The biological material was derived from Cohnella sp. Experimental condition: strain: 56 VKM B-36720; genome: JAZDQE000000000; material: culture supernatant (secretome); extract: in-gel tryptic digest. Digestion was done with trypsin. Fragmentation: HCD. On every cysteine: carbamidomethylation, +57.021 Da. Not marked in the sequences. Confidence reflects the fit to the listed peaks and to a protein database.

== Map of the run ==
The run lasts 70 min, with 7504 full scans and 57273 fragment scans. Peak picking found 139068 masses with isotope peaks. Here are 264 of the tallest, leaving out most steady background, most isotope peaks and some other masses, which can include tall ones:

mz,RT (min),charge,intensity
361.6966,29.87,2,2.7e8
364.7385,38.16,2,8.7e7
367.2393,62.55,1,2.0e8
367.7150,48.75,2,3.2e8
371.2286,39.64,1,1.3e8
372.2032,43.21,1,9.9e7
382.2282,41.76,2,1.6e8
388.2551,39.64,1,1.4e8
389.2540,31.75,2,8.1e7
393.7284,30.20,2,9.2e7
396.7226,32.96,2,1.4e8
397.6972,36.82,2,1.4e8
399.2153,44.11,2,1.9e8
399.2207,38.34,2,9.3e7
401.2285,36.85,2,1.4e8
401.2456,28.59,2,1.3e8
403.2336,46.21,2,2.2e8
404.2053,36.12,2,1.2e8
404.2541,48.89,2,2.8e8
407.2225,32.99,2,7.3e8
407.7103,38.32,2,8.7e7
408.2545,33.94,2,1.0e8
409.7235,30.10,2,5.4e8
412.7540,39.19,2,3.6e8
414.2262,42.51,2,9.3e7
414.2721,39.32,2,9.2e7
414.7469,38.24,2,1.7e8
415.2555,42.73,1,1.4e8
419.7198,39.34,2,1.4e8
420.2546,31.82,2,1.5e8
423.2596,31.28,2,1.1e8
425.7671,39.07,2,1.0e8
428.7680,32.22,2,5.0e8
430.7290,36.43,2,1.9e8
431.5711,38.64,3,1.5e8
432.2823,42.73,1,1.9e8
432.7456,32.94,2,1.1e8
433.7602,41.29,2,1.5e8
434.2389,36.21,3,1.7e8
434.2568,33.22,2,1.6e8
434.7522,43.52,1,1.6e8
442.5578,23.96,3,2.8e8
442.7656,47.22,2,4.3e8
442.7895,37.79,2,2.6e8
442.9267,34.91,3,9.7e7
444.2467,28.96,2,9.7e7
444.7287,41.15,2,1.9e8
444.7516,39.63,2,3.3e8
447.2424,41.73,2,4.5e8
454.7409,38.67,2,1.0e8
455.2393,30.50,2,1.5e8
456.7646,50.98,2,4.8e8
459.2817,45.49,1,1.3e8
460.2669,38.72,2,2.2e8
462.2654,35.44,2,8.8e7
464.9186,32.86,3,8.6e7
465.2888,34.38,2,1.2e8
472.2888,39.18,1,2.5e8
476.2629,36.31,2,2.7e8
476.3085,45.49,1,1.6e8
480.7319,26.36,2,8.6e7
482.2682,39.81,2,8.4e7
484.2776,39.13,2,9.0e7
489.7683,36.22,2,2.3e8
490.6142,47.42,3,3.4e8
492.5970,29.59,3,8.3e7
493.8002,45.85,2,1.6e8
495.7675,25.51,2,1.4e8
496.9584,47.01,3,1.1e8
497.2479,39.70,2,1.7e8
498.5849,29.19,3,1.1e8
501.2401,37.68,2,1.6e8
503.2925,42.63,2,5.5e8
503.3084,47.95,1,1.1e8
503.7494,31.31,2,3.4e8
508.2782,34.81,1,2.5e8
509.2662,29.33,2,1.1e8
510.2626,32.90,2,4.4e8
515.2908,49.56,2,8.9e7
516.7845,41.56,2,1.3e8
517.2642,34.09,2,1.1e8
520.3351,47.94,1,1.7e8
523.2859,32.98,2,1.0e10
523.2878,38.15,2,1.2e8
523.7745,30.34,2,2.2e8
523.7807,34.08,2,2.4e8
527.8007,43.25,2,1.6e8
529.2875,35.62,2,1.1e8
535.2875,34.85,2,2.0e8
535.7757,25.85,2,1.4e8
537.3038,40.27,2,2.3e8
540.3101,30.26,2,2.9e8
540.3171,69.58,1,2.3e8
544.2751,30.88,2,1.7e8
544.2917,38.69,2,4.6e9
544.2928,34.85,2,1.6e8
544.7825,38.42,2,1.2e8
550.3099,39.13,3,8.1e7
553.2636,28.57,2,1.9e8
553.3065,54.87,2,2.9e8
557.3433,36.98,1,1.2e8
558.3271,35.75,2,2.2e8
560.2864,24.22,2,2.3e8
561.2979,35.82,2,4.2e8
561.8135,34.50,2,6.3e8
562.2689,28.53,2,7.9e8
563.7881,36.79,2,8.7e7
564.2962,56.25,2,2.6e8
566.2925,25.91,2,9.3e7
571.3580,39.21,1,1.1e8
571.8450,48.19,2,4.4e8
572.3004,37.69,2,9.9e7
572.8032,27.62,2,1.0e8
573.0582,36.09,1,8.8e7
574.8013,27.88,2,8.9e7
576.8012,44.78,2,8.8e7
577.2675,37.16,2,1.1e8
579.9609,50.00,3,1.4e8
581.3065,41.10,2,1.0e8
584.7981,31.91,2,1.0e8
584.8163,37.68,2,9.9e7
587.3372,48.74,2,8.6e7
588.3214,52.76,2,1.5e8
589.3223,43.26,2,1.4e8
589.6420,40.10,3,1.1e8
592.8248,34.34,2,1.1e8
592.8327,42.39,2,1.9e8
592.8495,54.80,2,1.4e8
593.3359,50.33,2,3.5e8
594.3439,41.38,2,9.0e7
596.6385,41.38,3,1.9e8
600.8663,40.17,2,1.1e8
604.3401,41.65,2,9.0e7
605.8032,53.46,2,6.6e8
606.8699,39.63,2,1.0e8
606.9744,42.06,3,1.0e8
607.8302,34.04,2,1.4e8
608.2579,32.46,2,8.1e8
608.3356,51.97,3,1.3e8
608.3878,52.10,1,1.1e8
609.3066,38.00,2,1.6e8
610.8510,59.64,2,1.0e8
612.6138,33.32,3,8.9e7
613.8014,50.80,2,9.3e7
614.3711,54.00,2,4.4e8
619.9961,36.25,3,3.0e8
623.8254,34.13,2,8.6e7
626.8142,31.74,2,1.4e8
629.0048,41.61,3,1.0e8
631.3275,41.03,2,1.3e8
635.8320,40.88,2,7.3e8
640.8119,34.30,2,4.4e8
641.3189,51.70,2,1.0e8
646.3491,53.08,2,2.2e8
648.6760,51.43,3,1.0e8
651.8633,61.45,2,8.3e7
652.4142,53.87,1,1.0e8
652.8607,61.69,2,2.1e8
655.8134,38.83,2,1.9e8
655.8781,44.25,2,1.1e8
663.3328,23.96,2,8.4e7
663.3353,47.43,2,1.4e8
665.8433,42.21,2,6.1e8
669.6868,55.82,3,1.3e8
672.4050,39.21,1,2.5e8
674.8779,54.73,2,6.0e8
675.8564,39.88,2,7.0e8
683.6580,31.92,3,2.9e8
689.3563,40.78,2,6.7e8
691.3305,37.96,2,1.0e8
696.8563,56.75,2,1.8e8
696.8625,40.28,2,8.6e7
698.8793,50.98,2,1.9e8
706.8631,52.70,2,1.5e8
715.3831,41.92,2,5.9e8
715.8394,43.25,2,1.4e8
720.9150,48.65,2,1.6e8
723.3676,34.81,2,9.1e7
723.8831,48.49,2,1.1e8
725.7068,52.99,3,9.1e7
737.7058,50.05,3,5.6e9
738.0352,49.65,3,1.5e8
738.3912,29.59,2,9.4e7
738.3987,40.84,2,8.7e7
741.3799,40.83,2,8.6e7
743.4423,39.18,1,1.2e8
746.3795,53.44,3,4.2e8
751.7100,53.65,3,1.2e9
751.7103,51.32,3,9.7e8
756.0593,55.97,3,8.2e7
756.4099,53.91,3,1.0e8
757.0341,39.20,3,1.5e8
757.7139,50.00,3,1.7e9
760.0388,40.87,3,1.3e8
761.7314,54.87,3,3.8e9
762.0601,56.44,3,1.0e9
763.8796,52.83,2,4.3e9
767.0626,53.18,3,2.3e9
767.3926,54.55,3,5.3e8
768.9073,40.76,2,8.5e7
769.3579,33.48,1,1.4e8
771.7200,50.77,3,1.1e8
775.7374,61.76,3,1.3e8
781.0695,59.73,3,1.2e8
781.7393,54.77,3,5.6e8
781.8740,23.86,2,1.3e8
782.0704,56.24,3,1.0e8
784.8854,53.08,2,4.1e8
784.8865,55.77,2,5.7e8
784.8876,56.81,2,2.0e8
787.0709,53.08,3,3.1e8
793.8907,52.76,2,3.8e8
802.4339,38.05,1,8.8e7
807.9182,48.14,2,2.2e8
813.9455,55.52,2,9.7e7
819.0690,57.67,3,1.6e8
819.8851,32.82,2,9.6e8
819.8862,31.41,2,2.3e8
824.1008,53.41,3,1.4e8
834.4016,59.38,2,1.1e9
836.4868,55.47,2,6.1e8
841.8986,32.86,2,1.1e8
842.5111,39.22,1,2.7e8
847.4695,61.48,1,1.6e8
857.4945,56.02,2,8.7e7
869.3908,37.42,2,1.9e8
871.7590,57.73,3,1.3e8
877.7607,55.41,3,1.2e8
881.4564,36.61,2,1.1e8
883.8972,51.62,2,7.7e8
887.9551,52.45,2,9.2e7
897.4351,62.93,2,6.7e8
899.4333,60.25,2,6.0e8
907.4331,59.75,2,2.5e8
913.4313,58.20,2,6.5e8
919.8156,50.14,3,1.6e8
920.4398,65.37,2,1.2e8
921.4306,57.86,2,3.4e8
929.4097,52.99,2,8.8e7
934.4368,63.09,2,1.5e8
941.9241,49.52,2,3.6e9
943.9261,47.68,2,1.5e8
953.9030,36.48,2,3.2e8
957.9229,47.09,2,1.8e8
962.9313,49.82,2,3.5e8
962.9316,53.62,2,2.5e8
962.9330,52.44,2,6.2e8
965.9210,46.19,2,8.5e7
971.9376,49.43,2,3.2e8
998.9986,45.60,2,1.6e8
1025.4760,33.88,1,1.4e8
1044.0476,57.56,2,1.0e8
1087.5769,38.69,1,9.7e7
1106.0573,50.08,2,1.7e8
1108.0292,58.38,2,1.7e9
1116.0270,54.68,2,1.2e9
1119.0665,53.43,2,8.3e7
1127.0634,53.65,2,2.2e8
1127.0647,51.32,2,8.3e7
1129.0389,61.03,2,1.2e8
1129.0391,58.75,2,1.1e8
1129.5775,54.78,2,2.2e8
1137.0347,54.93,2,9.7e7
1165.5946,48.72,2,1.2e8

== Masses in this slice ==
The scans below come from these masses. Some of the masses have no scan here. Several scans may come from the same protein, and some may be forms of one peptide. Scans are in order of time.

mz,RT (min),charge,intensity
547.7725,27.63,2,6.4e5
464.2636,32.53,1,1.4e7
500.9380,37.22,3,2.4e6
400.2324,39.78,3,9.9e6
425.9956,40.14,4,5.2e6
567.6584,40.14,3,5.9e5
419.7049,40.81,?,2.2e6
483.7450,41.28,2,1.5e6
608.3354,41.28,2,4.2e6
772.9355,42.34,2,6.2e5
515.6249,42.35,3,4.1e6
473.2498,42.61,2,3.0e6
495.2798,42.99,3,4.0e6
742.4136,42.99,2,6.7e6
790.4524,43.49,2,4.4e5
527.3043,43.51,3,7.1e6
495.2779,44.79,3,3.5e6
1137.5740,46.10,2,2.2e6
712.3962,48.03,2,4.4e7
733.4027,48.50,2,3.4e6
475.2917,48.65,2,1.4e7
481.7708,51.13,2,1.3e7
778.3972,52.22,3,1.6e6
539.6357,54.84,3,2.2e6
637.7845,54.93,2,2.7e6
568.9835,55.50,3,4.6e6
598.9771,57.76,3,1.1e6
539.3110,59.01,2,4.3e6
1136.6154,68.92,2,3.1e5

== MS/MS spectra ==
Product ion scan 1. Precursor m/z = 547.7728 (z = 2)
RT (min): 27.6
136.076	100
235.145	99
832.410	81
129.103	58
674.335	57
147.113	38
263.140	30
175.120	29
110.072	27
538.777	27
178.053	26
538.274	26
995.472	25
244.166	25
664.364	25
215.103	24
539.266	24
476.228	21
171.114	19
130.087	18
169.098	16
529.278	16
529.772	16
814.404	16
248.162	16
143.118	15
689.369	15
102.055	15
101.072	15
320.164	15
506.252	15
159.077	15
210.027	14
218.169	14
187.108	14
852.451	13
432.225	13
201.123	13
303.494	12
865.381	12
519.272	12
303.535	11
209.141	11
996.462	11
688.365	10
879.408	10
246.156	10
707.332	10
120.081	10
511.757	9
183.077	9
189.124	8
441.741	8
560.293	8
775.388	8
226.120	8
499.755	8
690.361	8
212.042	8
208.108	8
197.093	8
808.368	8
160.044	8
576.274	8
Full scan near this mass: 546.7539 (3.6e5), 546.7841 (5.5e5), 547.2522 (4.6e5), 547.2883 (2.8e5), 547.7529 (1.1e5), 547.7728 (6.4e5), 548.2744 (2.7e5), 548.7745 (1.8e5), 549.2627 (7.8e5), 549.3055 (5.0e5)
Annotated peaks: 147.113 (y1 +K), 248.162 (y2 +T), 506.252 (y4 +EE), 674.335 (y6 +PA), 775.388 (y7 +T), 832.410 (y8 +G), 995.472 (y9 +Y), 263.140 (b2 +VY), 320.164 (b3 +G), 129.103 (y1-H2O), 130.087 (y1-NH3), 814.404 (y8-H2O), 235.145 (a2), 538.777 (precursor-H2O++), 539.266 (precursor-NH3++), 159.077 (int. GT), 169.098 (int. PA), 102.055 (E immonium), 136.076 (Y immonium)
Candidates, best first:
1. VYGTPAEETK (0.99)
Source protein: Peptidase M20 domain-containing protein 2 (KB449_20870, A0ABT6TKQ4, Cohnella hashimotonis)

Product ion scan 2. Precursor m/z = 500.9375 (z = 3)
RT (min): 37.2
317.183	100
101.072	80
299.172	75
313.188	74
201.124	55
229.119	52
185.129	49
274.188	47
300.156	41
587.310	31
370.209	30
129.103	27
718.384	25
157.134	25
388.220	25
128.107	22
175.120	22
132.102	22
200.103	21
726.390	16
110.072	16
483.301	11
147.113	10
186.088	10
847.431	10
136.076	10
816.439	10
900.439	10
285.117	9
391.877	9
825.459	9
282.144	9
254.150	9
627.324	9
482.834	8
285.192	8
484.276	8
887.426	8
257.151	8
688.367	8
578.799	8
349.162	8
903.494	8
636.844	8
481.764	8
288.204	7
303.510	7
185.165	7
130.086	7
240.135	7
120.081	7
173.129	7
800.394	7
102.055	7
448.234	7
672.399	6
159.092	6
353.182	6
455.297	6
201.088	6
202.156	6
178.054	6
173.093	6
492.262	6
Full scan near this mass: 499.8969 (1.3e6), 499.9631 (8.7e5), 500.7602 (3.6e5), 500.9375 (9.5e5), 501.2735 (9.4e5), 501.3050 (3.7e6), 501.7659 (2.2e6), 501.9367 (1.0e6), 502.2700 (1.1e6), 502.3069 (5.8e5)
Annotated peaks: 175.120 (y1 +R), 274.188 (y2 +V), 627.324 (y5 +HTD), 726.390 (y6 +V), 825.459 (y7 +V), 481.764 (y8++ +H), 587.310 (y10++ +PN), 391.877 (y10+++), 636.844 (y11++ +V), 229.119 (b2 +DL), 578.799 (y10-NH3++), 201.124 (a2), 349.162 (int. PNH), 448.234 (int. VPNH), 110.072 (H immonium)
Candidates, best first:
1. DLVPNHVVHTDVR (0.99)
Source protein: Phosphoribosylaminoimidazole-succinocarboxamide synthase (purC, A0ABT6TMV8, Cohnella hashimotonis)

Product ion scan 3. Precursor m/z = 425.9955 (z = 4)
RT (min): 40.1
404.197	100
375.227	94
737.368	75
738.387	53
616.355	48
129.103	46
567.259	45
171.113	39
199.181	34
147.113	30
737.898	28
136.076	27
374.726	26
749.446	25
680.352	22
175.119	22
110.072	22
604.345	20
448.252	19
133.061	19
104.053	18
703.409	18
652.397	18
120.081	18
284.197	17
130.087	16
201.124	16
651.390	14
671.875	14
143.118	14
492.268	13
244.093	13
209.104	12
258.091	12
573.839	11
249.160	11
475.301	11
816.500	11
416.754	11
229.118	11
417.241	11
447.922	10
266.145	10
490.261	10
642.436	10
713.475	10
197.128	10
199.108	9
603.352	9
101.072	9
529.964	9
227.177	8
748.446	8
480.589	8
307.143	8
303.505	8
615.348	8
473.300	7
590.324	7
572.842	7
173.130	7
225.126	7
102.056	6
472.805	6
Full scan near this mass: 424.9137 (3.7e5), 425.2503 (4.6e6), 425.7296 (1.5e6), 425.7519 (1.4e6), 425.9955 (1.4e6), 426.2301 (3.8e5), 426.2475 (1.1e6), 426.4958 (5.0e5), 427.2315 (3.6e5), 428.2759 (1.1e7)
Annotated peaks: 175.119 (y1 +R), 475.301 (y4 +TAK), 604.345 (y5 +E), 703.409 (y6 +V), 816.500 (y7 +I), 472.805 (y8++ +K), 572.842 (y10++ +AE), 616.355 (y11++ +S), 737.898 (y13++ +DQ), 492.268 (y13+++), 529.964 (y14+++ +L), 227.177 (b2 +IL), 671.875 (y12-NH3++), 199.181 (a2), 101.072 (Q immonium), 102.056 (E immonium)
Candidates, best first:
1. ILDQSAEKIVETAKR (0.99)
Source protein: Small ribosomal subunit protein uS10 (rpsJ, A0ABT6TBP9, Cohnella hashimotonis)
Probable second peptide in the scan: LGLYPCK (2+), giving 147.113 (y1), 171.113 (b2), 284.197 (b3), 307.143 (y2), 404.197 (y3), 567.259 (y4), 680.352 (y5), 737.368 (y6)

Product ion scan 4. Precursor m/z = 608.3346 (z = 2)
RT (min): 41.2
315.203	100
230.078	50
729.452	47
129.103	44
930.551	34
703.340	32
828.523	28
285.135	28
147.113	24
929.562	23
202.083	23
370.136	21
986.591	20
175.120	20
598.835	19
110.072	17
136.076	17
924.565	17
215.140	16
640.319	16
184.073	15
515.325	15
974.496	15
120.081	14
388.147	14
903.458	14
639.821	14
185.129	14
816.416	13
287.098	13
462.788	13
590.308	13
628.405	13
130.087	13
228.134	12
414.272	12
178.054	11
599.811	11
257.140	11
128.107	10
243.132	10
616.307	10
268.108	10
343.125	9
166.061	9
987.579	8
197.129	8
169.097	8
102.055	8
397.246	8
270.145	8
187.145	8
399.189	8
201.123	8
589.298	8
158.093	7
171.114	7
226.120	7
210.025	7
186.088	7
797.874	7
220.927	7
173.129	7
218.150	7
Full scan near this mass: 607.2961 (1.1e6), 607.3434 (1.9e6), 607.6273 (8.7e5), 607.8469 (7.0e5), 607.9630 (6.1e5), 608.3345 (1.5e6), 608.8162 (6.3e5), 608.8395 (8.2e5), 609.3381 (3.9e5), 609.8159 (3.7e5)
Annotated peaks: 147.113 (y1 +K), 218.150 (y2 +A), 315.203 (y3 +P), 414.272 (y4 +V), 515.325 (y5 +T), 628.405 (y6 +L), 729.452 (y7 +T), 828.523 (y8 +V), 929.562 (y9 +T), 986.591 (y10 +G), 230.078 (b2 +ND), 287.098 (b3 +G), 388.147 (b4 +T), 129.103 (y1-H2O), 130.087 (y1-NH3), 201.123 (y2-NH3), 397.246 (y4-NH3), 370.136 (b4-H2O), 202.083 (a2), 169.097 (int. PA), 187.145 (int. TL-CO), 197.129 (int. VP), 215.140 (int. TL)
Candidates, best first:
1. NDGTVTLTVPAK (0.99)
Source protein: Anti-sigma B factor RsbW (rsbW, A0ABT6TL62, Cohnella hashimotonis)

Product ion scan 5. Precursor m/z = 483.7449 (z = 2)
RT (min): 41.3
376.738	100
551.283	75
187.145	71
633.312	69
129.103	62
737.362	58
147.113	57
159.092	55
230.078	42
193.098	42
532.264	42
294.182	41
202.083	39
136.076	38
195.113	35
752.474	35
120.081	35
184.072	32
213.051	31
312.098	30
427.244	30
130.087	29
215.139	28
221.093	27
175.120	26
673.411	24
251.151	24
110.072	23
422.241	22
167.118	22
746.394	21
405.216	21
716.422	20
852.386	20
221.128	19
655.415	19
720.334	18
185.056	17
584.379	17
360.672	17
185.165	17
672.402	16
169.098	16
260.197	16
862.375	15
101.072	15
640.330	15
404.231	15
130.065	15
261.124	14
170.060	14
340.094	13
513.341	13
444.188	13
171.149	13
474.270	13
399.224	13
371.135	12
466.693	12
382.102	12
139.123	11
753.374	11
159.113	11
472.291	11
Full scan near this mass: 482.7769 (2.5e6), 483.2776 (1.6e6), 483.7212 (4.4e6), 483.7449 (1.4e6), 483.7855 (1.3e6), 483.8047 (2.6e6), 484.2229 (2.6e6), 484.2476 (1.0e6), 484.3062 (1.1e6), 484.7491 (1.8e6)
Annotated peaks: 175.120 (y1 +R), 532.264 (y5), 633.312 (y6 +T), 746.394 (y7 +I), 221.093 (b2 +GY), 193.098 (a2), 136.076 (Y immonium), 159.092 (W immonium)
Candidates, best first:
1. GYITGGGWR (0.75)
2. something unlisted (0.25)
Source protein: Phosphoribosylaminoimidazole-succinocarboxamide synthase (purC, A0ABT6TMV8, Cohnella hashimotonis), if the peptide is right

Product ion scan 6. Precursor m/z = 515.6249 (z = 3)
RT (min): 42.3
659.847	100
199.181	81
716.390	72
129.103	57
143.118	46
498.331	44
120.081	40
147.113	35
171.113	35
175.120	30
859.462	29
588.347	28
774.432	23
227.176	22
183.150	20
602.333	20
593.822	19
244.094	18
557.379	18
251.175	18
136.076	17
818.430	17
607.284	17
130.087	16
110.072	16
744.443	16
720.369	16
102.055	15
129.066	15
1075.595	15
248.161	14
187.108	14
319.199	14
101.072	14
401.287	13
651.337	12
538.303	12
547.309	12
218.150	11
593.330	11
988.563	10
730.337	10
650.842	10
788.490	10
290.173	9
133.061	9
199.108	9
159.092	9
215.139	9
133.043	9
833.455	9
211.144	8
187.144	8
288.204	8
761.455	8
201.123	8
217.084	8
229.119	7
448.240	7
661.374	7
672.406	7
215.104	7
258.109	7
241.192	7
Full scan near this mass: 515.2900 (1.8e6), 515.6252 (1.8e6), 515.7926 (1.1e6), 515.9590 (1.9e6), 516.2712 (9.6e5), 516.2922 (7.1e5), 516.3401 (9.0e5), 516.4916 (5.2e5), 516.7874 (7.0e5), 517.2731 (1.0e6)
Relative to scan 3, the neutral mass is about 156.10 Da lighter. Shared peaks include that scan's b2. Moved by the same mass, divided by the ion's charge: that scan's y4 to 319.199 (y3 here), y5 to 448.240 (y4 here), y6 to 547.309 (y5 here), y11++ to 538.303 (y10++ here), y13++ to 659.847 (y12++ here).
Annotated peaks: 147.113 (y1 +K), 218.150 (y2 +A), 319.199 (y3 +T), 448.240 (y4 +E), 547.309 (y5 +V), 788.490 (y7 +KI), 988.563 (y9 +AE), 1075.595 (y10 +S), 538.303 (y10++), 602.333 (y11++ +Q), 659.847 (y12++ +D), 716.390 (y13++ +L), 227.176 (b2 +IL), 129.103 (y1-H2O), 130.087 (y1-NH3), 201.123 (y2-NH3), 593.330 (y11-H2O++), 593.822 (y11-NH3++), 650.842 (y12-H2O++), 651.337 (y12-NH3++), 199.181 (a2), 229.119 (int. LD), 244.094 (int. DQ), 101.072 (Q immonium), 102.055 (E immonium)
Candidates, best first:
1. ILDQSAEKIVETAK (0.99)
Source protein: Small ribosomal subunit protein uS10 (rpsJ, A0ABT6TBP9, Cohnella hashimotonis)

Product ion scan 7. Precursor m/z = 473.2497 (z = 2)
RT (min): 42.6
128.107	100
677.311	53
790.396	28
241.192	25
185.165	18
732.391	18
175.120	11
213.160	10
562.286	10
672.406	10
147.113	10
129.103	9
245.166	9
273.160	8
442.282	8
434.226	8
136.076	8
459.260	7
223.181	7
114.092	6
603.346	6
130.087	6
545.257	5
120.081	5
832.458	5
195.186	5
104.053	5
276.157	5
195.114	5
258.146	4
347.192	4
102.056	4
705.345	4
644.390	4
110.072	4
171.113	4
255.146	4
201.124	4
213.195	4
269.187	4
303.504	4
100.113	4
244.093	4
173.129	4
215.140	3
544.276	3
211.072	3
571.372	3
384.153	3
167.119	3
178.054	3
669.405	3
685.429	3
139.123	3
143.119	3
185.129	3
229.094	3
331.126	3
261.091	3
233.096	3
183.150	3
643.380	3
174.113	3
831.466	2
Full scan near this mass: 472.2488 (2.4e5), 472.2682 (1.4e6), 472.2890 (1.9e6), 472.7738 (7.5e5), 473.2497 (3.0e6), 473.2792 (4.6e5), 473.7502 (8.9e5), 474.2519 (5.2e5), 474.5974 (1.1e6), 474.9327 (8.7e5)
Annotated peaks: 147.113 (y1 +K), 276.157 (y2 +E), 347.192 (y3 +A), 434.226 (y4 +S), 562.286 (y5 +Q), 677.311 (y6 +D), 790.396 (y7 +L), 269.187 (b2 +[Acetyl]-IL), 129.103 (y1-H2O), 130.087 (y1-NH3), 258.146 (y2-H2O), 544.276 (y5-H2O), 545.257 (y5-NH3), 128.107 (a1), 241.192 (a2), 244.093 (int. DQ), 331.126 (int. DQS), 102.056 (E immonium)
Candidates, best first:
1. [Acetyl]-ILDQSAEK (0.85)
2. something unlisted (0.15)
Source protein: Small ribosomal subunit protein uS10 (rpsJ, A0ABT6TBP9, Cohnella hashimotonis)

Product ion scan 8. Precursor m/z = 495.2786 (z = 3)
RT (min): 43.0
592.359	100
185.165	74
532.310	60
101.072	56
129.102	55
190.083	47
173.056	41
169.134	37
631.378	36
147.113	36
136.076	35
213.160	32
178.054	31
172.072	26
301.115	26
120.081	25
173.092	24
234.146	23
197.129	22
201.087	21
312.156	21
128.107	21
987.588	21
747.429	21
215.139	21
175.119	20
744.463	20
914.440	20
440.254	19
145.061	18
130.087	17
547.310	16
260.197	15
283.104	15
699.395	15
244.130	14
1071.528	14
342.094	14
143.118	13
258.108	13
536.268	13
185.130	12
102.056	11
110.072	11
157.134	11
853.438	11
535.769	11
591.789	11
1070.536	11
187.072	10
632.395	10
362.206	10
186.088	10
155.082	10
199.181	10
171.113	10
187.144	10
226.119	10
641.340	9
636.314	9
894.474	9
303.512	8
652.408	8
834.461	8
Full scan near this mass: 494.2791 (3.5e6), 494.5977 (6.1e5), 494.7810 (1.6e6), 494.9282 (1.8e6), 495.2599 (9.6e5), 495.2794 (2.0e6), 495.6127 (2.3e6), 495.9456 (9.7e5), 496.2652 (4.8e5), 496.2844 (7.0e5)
Annotated peaks: 147.113 (y1 +K), 234.146 (y2 +S), 362.206 (y3 +Q), 532.310 (y5 +GL), 631.378 (y6 +V), 744.463 (y7 +L), 987.588 (y9 +DK), 592.359 (y11++ +PV), 173.056 (b2 +DG), 301.115 (b3 +Q), 853.438 (b8), 129.102 (y1-H2O), 130.087 (y1-NH3), 173.092 (y3-NH3++), 283.104 (b3-H2O), 145.061 (a2), 312.156 (int. PVD), 440.254 (int. PVDK), 652.408 (int. PVDKLV), 101.072 (Q immonium)
Candidates, best first:
1. DGQPVDKLVGLQSK (0.99)
Source protein: Thioredoxin (trxA, A0ABT6TTN4, Cohnella hashimotonis)

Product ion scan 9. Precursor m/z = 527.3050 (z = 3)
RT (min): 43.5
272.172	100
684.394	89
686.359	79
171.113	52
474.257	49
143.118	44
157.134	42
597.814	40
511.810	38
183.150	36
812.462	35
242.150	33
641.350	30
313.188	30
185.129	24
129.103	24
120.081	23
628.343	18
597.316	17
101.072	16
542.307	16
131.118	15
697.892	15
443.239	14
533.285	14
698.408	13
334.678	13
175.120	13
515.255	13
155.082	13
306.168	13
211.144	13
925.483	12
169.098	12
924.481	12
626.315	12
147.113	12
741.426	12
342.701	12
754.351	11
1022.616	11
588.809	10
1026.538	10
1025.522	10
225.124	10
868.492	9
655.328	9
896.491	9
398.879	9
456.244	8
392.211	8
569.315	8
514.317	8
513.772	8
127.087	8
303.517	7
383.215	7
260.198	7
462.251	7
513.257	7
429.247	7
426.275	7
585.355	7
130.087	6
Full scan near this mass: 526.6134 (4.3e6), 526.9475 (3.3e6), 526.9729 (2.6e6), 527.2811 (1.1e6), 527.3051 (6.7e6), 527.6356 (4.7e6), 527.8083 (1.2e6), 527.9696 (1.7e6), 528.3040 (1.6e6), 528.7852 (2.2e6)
Annotated peaks: 147.113 (y1 +K), 474.257 (y4 +PTE), 684.394 (y6 +PL), 342.701 (y6++), 443.239 (b5), 542.307 (b6 +V), 686.359 (b8 +SG), 392.211 (b9++ +P), 896.491 (b10 +I), 129.103 (y1-H2O), 130.087 (y1-NH3), 456.244 (y4-H2O), 306.168 (b7-H2O++), 334.678 (b8-H2O++)
Candidates, best first:
1. RTGAGVSGPIPLPTEK (0.90)
Source protein: Small ribosomal subunit protein uS10 (rpsJ, A0ABT6TBP9, Cohnella hashimotonis)

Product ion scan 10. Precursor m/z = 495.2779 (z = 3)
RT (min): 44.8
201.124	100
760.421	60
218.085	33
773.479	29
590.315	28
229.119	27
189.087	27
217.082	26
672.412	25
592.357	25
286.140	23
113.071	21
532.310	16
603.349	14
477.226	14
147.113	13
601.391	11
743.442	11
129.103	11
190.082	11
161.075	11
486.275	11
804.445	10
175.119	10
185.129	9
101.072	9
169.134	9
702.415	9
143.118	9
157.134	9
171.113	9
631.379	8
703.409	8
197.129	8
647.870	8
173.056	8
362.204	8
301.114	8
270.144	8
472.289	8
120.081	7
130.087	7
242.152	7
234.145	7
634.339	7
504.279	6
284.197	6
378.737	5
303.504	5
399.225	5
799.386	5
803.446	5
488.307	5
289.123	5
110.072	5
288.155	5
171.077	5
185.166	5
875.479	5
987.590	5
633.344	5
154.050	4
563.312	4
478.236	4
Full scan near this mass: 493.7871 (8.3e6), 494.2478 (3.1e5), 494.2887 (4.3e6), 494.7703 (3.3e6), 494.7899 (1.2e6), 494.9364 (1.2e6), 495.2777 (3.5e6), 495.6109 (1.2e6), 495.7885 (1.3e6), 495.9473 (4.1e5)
The same precursor as scan 8, but 2 min later. Recurring here: scan 8's b3, y1, y2, y3, y5, y6, y9 and y11++.
Annotated peaks: 147.113 (y1 +K), 234.145 (y2 +S), 362.204 (y3 +Q), 532.310 (y5 +GL), 631.379 (y6 +V), 987.590 (y9 +DKL), 592.357 (y11++ +PV), 173.056 (b2 +DG), 301.114 (b3 +Q), 129.103 (y1-H2O), 130.087 (y1-NH3), 647.870 (y12-NH3++), 101.072 (Q immonium)
Candidates, best first:
1. DGQPVDKLVGLQSK (0.90)
Source protein: Thioredoxin (trxA, A0ABT6TTN4, Cohnella hashimotonis)

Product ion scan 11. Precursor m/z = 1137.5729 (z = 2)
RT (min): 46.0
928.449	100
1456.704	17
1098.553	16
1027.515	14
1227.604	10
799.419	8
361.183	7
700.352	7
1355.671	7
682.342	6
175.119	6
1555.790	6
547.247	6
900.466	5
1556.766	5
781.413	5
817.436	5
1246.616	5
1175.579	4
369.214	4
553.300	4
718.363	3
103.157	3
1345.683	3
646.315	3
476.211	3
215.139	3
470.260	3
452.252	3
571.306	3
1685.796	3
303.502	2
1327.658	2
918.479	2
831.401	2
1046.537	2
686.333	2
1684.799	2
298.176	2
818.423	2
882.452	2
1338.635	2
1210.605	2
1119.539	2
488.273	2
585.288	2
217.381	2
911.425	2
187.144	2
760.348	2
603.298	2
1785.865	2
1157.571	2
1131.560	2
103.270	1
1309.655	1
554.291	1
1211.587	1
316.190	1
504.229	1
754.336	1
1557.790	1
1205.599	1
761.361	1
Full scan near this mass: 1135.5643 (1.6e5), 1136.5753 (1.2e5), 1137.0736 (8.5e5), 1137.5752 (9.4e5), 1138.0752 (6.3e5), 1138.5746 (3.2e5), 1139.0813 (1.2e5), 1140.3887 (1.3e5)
Annotated peaks: 175.119 (y1 +R), 361.183 (y3 +AD), 476.211 (y4 +D), 547.247 (y5 +A), 646.315 (y6 +V), 831.401 (y8 +AN), 928.449 (y9 +P), 1027.515 (y10 +V), 1098.553 (y11 +A), 1227.604 (y12 +E), 1456.704 (y14 +TQ), 1785.865 (y17 +TEV), 215.139 (b2 +TL), 316.190 (b3 +T), 488.273 (b5 +AT), 718.363 (b7 +TE), 817.436 (b8 +V), 918.479 (b9 +T), 1046.537 (b10 +Q), 1175.579 (b11 +E), 1246.616 (b12 +A), 1345.683 (b13 +V), 911.425 (y9-NH3), 1338.635 (y13-NH3), 298.176 (b3-H2O), 369.214 (b4-H2O), 470.260 (b5-H2O), 571.306 (b6-H2O), 700.352 (b7-H2O), 799.419 (b8-H2O), 900.466 (b9-H2O), 1157.571 (b11-H2O), 187.144 (a2)
Candidates, best first:
1. TLTATTEVTQEAVPANVADADR at M+1 (0.99)
Source protein: ABC transporter substrate-binding protein (KB449_34325, A0ABT6TT71, Cohnella hashimotonis)

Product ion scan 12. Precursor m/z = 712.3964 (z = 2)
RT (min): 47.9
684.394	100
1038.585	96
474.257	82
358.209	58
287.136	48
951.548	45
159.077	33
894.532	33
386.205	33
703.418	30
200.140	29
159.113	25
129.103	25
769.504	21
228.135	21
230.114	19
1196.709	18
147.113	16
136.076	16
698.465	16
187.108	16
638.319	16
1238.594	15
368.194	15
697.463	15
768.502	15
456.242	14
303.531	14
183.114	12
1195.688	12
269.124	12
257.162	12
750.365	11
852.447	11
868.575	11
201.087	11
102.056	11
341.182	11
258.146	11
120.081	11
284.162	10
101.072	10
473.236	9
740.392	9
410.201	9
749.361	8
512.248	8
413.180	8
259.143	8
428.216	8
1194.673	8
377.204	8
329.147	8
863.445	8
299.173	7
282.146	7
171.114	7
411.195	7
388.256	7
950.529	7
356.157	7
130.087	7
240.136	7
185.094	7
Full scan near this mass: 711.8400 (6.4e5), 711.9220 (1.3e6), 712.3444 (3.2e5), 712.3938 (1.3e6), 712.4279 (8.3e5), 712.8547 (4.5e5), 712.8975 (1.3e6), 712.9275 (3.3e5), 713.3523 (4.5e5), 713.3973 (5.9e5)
Against scan 9, the neutral mass is about 156.11 Da lighter. The peaks in common include that scan's y1, y4 and y6. Shifted by that mass: that scan's b10 to 740.392 (b9 here).
Annotated peaks: 147.113 (y1 +K), 377.204 (y3 +TE), 474.257 (y4 +P), 684.394 (y6 +PL), 894.532 (y8 +PI), 951.548 (y9 +G), 1038.585 (y10 +S), 1194.673 (y12 +GV), 159.077 (b2 +TG), 230.114 (b3 +A), 287.136 (b4 +G), 386.205 (b5 +V), 473.236 (b6 +S), 740.392 (b9 +GPI), 950.529 (b11 +PL), 129.103 (y1-H2O), 130.087 (y1-NH3), 258.146 (y2-H2O), 456.242 (y4-H2O), 269.124 (b4-H2O), 368.194 (b5-H2O), 512.248 (b7-H2O), 259.143 (a4), 358.209 (a5), 159.113 (int. VS-CO), 187.108 (int. VS), 228.135 (int. AGV), 341.182 (int. VSGP), 102.056 (E immonium)
Candidates, best first:
1. TGAGVSGPIPLPTEK (0.99)
Source protein: Small ribosomal subunit protein uS10 (rpsJ, A0ABT6TBP9, Cohnella hashimotonis)

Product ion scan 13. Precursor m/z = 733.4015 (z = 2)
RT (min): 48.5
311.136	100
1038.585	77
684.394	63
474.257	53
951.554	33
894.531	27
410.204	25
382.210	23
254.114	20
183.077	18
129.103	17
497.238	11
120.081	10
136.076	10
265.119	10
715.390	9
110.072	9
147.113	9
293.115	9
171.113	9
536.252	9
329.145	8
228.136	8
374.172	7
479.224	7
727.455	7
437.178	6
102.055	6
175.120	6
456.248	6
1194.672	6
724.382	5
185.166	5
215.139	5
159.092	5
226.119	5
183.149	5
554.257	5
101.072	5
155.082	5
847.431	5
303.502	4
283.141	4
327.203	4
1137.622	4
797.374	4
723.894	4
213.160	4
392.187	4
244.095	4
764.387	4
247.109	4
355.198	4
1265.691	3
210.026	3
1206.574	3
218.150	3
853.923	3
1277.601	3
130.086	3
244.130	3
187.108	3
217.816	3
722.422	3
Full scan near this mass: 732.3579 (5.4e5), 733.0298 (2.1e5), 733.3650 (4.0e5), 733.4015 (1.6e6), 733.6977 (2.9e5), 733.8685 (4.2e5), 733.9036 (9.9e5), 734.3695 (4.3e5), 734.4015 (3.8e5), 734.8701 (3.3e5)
Annotated peaks: 147.113 (y1 +K), 474.257 (y4 +PTE), 684.394 (y6 +PL), 894.531 (y8 +PI), 951.554 (y9 +G), 1038.585 (y10 +S), 1194.672 (y12 +GV), 329.145 (b4), 129.103 (y1-H2O), 130.086 (y1-NH3), 456.248 (y4-H2O), 183.077 (b2-H2O), 254.114 (b3-H2O), 311.136 (b4-H2O), 410.204 (b5-H2O), 497.238 (b6-H2O), 554.257 (b7-H2O), 244.130 (a3), 155.082 (int. GP), 187.108 (int. VS), 228.136 (int. AGV), 355.198 (int. SGPI), 102.055 (E immonium)
Candidates, best first:
1. [Acetyl]-TGAGVSGPIPLPTEK (0.45)
2. something unlisted (0.55)
Source protein: Small ribosomal subunit protein uS10 (rpsJ, A0ABT6TBP9, Cohnella hashimotonis), if the peptide is right

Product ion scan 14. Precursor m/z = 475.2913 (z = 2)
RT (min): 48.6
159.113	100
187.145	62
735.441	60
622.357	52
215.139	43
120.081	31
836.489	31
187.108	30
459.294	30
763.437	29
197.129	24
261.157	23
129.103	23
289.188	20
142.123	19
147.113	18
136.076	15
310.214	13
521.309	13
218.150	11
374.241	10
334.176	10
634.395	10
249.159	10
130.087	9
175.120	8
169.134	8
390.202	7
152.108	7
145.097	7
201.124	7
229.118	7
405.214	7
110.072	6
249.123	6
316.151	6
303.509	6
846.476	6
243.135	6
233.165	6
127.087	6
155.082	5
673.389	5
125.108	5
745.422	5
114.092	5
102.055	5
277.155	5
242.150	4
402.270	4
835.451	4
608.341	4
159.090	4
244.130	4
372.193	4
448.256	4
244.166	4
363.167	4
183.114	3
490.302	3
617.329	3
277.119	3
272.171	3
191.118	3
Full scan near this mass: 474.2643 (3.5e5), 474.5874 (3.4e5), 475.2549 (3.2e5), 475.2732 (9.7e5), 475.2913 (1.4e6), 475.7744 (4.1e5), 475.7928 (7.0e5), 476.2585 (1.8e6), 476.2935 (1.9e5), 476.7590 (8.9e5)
Annotated peaks: 147.113 (y1 +K), 218.150 (y2 +A), 289.188 (y3 +A), 402.270 (y4 +I), 459.294 (y5 +G), 622.357 (y6 +Y), 735.441 (y7 +L), 836.489 (y8 +T), 215.139 (b2 +LT), 129.103 (y1-H2O), 130.087 (y1-NH3), 201.124 (y2-NH3), 197.129 (b2-H2O), 310.214 (b3-H2O), 187.145 (a2), 242.150 (int. GIA), 249.159 (int. LY-CO), 277.155 (int. LY), 334.176 (int. LYG), 405.214 (int. YGIA), 136.076 (Y immonium)
Candidates, best first:
1. LTLYGIAAK (0.99)
Source protein: Anti-sigma B factor RsbW (rsbW, A0ABT6TL62, Cohnella hashimotonis)

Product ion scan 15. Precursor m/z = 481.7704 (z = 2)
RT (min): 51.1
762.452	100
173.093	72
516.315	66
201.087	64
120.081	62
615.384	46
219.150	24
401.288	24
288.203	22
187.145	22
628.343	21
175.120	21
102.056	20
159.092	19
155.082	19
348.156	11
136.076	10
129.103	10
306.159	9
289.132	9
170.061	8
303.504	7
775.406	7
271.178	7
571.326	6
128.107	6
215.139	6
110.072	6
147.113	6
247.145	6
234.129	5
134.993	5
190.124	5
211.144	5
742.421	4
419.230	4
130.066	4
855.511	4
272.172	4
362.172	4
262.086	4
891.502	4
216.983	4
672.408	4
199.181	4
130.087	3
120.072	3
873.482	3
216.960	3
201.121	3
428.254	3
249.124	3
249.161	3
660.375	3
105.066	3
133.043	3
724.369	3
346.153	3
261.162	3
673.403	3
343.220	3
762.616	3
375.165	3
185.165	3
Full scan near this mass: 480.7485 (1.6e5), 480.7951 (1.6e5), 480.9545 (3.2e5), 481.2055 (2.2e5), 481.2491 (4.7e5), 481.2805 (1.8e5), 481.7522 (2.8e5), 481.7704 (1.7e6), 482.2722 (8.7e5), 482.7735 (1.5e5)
Annotated peaks: 175.120 (y1 +R), 288.203 (y2 +I), 401.288 (y3 +I), 516.315 (y4 +D), 615.384 (y5 +V), 762.452 (y6 +F), 891.502 (y7 +E), 201.087 (b2 +AE), 348.156 (b3 +F), 271.178 (y2-NH3), 873.482 (y7-H2O), 173.093 (a2), 219.150 (int. FV-CO), 247.145 (int. FV), 362.172 (int. FVD), 102.056 (E immonium), 120.081 (F immonium)
Candidates, best first:
1. AEFVDIIR (0.95)
Source protein: Anti-sigma B factor RsbW (rsbW, A0ABT6TL62, Cohnella hashimotonis)

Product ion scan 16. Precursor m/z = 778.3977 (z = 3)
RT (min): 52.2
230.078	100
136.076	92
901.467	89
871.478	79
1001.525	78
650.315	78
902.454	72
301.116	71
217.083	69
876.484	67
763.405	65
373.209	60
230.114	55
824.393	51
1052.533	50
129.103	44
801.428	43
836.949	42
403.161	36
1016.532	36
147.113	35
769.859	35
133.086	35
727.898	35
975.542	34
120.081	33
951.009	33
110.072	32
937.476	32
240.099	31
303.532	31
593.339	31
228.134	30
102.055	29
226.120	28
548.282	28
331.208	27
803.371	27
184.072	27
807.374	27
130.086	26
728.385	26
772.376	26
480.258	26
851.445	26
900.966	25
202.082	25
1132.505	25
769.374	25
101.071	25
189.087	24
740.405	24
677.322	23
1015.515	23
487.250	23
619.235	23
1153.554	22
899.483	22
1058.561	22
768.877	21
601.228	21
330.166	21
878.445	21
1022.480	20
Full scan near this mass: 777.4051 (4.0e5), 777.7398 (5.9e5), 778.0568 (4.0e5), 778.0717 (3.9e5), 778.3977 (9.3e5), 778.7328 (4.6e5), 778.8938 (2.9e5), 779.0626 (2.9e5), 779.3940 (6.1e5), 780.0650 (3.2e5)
Annotated peaks: nothing assigned
Candidates, best first: none found

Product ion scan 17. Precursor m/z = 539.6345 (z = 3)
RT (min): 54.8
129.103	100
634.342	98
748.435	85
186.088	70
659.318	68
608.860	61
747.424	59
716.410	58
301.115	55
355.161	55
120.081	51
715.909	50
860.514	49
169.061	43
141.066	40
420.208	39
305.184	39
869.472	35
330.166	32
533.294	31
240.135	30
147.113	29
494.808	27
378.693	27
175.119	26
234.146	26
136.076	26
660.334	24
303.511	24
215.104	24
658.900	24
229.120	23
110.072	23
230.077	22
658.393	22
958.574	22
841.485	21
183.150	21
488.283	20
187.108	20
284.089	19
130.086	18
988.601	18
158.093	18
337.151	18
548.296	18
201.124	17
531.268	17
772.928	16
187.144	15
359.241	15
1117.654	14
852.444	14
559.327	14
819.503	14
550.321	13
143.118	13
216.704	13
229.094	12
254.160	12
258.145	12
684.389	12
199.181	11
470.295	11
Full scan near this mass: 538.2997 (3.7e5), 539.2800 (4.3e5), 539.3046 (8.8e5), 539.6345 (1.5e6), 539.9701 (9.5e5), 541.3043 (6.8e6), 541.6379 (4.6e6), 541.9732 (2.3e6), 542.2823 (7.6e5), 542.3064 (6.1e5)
Annotated peaks: 175.119 (y1 +R), 359.241 (y3 +AL), 488.283 (y4 +E), 748.435 (y6 +LF), 958.574 (y8 +PL), 254.160 (b2 +RP), 531.268 (b4 +NY), 330.166 (b5++ +Q), 378.693 (b6++ +P), 158.093 (y1-NH3), 852.444 (b7-NH3), 120.081 (F immonium), 136.076 (Y immonium)
Candidates, best first:
1. RPNYQPLLFEALR (0.99)
Source protein: GT-D fold domain-containing glycosyltransferase (KB449_05425, A0ABT6TC26, Cohnella hashimotonis)

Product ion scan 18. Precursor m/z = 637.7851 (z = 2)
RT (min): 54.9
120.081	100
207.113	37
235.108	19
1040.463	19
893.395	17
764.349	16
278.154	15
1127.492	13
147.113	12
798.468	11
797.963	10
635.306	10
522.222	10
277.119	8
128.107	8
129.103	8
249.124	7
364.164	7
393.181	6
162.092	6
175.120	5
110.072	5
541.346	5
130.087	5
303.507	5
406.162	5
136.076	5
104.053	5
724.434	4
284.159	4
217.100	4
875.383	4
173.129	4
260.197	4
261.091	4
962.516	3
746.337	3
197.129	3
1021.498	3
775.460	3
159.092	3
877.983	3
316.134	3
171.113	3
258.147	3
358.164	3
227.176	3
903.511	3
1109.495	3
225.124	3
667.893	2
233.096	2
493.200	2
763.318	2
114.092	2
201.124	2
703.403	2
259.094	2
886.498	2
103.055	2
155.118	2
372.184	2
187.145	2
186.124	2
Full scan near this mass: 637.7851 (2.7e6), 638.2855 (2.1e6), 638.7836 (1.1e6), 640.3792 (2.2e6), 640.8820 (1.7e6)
Annotated peaks: 147.113 (y1 +K), 278.154 (y2 +M), 393.181 (y3 +D), 522.222 (y4 +E), 635.306 (y5 +I), 764.349 (y6 +E), 893.395 (y7 +E), 1040.463 (y8 +F), 1127.492 (y9 +S), 235.108 (b2 +FS), 129.103 (y1-H2O), 130.087 (y1-NH3), 746.337 (y6-H2O), 875.383 (y7-H2O), 1109.495 (y9-H2O), 217.100 (b2-H2O), 364.164 (b3-H2O), 207.113 (a2), 249.124 (int. FE-CO), 259.094 (int. EE), 277.119 (int. FE), 358.164 (int. IED), 406.162 (int. FEE), 104.053 (M immonium), 120.081 (F immonium)
Candidates, best first:
1. FSFEEIEDMK (0.99)
Source protein: Anti-sigma B factor RsbW (rsbW, A0ABT6TL62, Cohnella hashimotonis)

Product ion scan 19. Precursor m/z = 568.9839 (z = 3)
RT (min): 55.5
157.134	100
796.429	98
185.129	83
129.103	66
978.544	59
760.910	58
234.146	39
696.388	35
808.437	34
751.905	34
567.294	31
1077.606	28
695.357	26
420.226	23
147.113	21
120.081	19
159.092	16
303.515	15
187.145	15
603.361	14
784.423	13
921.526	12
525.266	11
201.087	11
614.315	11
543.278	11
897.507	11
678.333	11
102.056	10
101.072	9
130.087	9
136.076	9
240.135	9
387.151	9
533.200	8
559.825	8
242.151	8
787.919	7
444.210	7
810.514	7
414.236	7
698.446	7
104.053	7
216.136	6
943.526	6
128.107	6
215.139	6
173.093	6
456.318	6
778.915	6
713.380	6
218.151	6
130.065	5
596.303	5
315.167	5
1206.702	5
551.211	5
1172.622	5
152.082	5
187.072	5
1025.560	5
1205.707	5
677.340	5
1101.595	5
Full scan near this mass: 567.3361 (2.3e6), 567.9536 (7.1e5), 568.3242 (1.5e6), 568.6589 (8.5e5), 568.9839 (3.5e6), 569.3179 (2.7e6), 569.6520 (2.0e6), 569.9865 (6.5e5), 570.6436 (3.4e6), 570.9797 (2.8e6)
Annotated peaks: 147.113 (y1 +K), 234.146 (y2 +S), 420.226 (y3 +W), 567.294 (y4 +F), 695.357 (y5 +Q), 808.437 (y6 +L), 921.526 (y7 +I), 978.544 (y8 +G), 1077.606 (y9 +V), 1205.707 (y10 +K), 603.361 (y10++), 696.388 (y12++ +GE), 760.910 (y13++ +E), 796.429 (y14++ +A), 185.129 (b2 +IA), 784.423 (b8), 897.507 (b9 +I), 129.103 (y1-H2O), 130.087 (y1-NH3), 216.136 (y2-H2O), 677.340 (y5-H2O), 678.333 (y5-NH3), 751.905 (y13-H2O++), 787.919 (y14-NH3++), 157.134 (a2), 173.093 (int. AE-CO), 187.072 (int. EG), 201.087 (int. AE), 242.151 (int. LQ), 315.167 (int. GEK), 387.151 (int. AEGE), 414.236 (int. GEKV), 444.210 (int. EGEK), 101.072 (Q immonium), 102.056 (E immonium), 120.081 (F immonium), 159.092 (W immonium), 1206.702 (y10 M+1)
Candidates, best first:
1. IAEGEKVGILQFWSK (0.99)
Source protein: ABC transporter substrate-binding protein (KB449_34325, A0ABT6TT71, Cohnella hashimotonis)

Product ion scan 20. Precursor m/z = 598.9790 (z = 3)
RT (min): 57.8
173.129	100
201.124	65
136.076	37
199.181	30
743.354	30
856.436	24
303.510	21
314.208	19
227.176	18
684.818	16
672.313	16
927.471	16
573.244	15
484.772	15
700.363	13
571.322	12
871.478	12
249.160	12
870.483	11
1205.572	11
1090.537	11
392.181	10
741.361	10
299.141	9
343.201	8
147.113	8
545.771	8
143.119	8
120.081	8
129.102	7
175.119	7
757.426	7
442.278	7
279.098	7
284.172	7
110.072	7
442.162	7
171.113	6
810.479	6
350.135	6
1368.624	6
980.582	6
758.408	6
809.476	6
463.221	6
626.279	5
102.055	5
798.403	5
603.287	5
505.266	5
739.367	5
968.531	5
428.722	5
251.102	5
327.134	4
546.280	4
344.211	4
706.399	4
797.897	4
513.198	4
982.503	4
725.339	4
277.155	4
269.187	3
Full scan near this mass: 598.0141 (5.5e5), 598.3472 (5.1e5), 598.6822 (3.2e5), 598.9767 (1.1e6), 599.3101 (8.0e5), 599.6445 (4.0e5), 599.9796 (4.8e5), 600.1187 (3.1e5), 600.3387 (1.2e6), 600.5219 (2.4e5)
Annotated peaks: 147.113 (y1 +K), 284.172 (y2 +H), 573.244 (y4 +CE), 672.313 (y5 +V), 743.354 (y6 +A), 856.436 (y7 +L), 428.722 (y7++), 927.471 (y8 +A), 1090.537 (y9 +Y), 545.771 (y9++), 1205.572 (y10 +D), 603.287 (y10++), 1368.624 (y11 +Y), 684.818 (y11++), 741.361 (y12++ +L), 797.897 (y13++ +L), 201.124 (b2 +SL), 314.208 (b3 +L), 129.102 (y1-H2O), 725.339 (y6-H2O), 173.129 (a2), 143.119 (int. AV-CO), 171.113 (int. AV), 199.181 (int. LL-CO), 227.176 (int. LL), 249.160 (int. LY-CO), 251.102 (int. YD-CO), 277.155 (int. LY), 279.098 (int. YD), 350.135 (int. DYA), 392.181 (int. LYD), 442.162 (int. YDY), 463.221 (int. DYAL), 505.266 (int. LLYD), 513.198 (int. YDYA), 102.055 (E immonium), 110.072 (H immonium), 136.076 (Y immonium), 798.403 (y13++ M+1)
Candidates, best first:
1. SLLLYDYALAVCEHK (0.99)
Source protein: Phosphoribosylaminoimidazole-succinocarboxamide synthase (purC, A0ABT6TMV8, Cohnella hashimotonis)
Probable second peptide in the scan: PKDLLLEIGLEEVPAR (3+), giving 175.119 (y1), 442.278 (y4), 571.322 (y5), 700.363 (y6), 809.476 (b7)

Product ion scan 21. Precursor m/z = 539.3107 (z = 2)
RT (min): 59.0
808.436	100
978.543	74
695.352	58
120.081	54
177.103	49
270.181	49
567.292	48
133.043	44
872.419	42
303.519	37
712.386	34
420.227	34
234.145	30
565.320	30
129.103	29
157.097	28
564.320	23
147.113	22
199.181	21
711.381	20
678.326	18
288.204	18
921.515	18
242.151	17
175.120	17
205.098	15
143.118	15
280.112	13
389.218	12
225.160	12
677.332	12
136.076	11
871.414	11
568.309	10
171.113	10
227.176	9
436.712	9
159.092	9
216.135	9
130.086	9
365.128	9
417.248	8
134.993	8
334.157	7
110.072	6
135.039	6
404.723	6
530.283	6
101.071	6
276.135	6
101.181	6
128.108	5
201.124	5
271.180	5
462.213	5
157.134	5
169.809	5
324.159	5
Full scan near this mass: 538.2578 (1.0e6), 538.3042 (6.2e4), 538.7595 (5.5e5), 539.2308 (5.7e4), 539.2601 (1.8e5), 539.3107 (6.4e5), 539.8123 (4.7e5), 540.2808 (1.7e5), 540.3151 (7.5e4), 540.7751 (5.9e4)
Relative to scan 19, this peptide measures about 627.32 Da lighter. Shared peaks include that scan's y1, y2, y3, y4, y5, y6, y7 and y8. Moved by the same mass: scan 19's b8 to 157.097 (b2 here), b9 to 270.181 (b3 here).
Annotated peaks: 147.113 (y1 +K), 234.145 (y2 +S), 420.227 (y3 +W), 567.292 (y4 +F), 695.352 (y5 +Q), 808.436 (y6 +L), 404.723 (y6++), 921.515 (y7 +I), 978.543 (y8 +G), 157.097 (b2 +VG), 270.181 (b3 +I), 130.086 (y1-NH3), 216.135 (y2-H2O), 678.326 (y5-NH3), 129.103 (a2), 143.118 (int. GI-CO), 171.113 (int. GI), 199.181 (int. IL-CO), 227.176 (int. IL), 242.151 (int. LQ), 276.135 (int. QF), 334.157 (int. FW), 389.218 (int. LQF), 462.213 (int. QFW), 101.071 (Q immonium), 120.081 (F immonium), 159.092 (W immonium)
Candidates, best first:
1. VGILQFWSK (0.99)
Source protein: ABC transporter substrate-binding protein (KB449_34325, A0ABT6TT71, Cohnella hashimotonis)

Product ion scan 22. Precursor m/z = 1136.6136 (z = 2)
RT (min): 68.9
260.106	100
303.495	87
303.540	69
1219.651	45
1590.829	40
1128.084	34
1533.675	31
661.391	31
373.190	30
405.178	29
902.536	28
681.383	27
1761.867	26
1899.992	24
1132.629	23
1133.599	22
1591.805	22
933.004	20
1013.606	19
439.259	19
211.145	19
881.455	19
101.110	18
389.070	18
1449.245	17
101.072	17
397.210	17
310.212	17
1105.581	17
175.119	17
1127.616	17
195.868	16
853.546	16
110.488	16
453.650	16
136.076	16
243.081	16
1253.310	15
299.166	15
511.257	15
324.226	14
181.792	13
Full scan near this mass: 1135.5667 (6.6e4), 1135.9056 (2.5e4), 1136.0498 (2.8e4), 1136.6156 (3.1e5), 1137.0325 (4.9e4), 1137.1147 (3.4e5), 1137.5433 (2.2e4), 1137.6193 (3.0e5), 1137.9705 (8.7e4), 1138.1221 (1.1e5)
Annotated peaks: 661.391 (y7), 902.536 (y9 +LQ), 1132.629 (y11 +SE[Methyl]), 1219.651 (y12 +S), 1590.829 (y15 +EEL), 1899.992 (y18 +PIV), 260.106 (b2 +MQ), 373.190 (b3 +L), 243.081 (b2-NH3), 1127.616 (precursor-H2O++), 1128.084 (precursor-NH3++), 310.212 (int. PIV), 439.259 (int. PIVE), 681.383 (int. PIVEEL), 101.072 (Q immonium)
Candidates, best first:
1. MQLPIVEELSSE[Methyl]LQGTATIAK (0.40)
2. something unlisted (0.60)
Source protein: Thioredoxin (trxA, A0ABT6TTN4, Cohnella hashimotonis), if the peptide is right

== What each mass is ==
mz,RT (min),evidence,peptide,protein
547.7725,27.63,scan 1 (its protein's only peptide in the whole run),VYGTPAEETK,Peptidase M20 domain-containing protein 2 (A0ABT6TKQ4) (rests on one peptide)
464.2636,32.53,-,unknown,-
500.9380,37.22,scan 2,DLVPNHVVHTDVR,purC
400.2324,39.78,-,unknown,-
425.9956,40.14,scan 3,ILDQSAEKIVETAKR,rpsJ
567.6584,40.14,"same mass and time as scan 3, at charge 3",ILDQSAEKIVETAKR,rpsJ
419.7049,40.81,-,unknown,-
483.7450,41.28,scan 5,GYITGGGWR (uncertain),"purC, if the peptide is right"
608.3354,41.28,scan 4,NDGTVTLTVPAK,rsbW
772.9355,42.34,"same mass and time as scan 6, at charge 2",ILDQSAEKIVETAK,rpsJ
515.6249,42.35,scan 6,ILDQSAEKIVETAK,rpsJ
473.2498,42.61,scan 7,[Acetyl]-ILDQSAEK,rpsJ
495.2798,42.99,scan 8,DGQPVDKLVGLQSK,trxA
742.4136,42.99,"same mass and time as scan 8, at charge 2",DGQPVDKLVGLQSK,trxA
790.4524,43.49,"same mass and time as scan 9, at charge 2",RTGAGVSGPIPLPTEK,rpsJ
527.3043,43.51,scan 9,RTGAGVSGPIPLPTEK,rpsJ
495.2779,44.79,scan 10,DGQPVDKLVGLQSK,trxA
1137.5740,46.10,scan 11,TLTATTEVTQEAVPANVADADR at M+1,ABC transporter substrate-binding protein (A0ABT6TT71)
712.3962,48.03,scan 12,TGAGVSGPIPLPTEK,rpsJ
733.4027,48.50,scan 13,[Acetyl]-TGAGVSGPIPLPTEK (only a guess),"rpsJ, if the peptide is right"
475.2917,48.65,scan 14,LTLYGIAAK,rsbW
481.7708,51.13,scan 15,AEFVDIIR,rsbW
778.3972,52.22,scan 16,unknown,-
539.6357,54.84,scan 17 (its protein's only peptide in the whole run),RPNYQPLLFEALR,GT-D fold domain-containing glycosyltransferase (A0ABT6TC26) (rests on one peptide)
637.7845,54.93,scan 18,FSFEEIEDMK,rsbW
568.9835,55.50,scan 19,IAEGEKVGILQFWSK,ABC transporter substrate-binding protein (A0ABT6TT71)
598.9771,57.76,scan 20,SLLLYDYALAVCEHK,purC
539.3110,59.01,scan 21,VGILQFWSK,ABC transporter substrate-binding protein (A0ABT6TT71)
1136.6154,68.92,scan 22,MQLPIVEELSSE[Methyl]LQGTATIAK (only a guess),"trxA, if the peptide is right"

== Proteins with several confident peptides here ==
- Scans 2 and 20: 2 peptides of Phosphoribosylaminoimidazole-succinocarboxamide synthase (purC, A0ABT6TMV8, Cohnella hashimotonis). These scans cover residues 72-84 and 188-202 of its 307 residues. Scan 5 may belong here too.
- Scans 3, 6, 7, 9 and 12: 5 peptides of Small ribosomal subunit protein uS10 (rpsJ, A0ABT6TBP9, Cohnella hashimotonis). These scans cover residues 17-46 of its 102 residues. Scan 13 may belong here too.
- Scans 4, 14, 15 and 18: 4 peptides of Anti-sigma B factor RsbW (rsbW, A0ABT6TL62, Cohnella hashimotonis). These scans cover residues 3-31 and 34-43 of its 147 residues.
- Scans 11, 19 and 21: 3 peptides of ABC transporter substrate-binding protein (KB449_34325, A0ABT6TT71, Cohnella hashimotonis). These scans cover residues 211-225 and 252-273 of its 335 residues.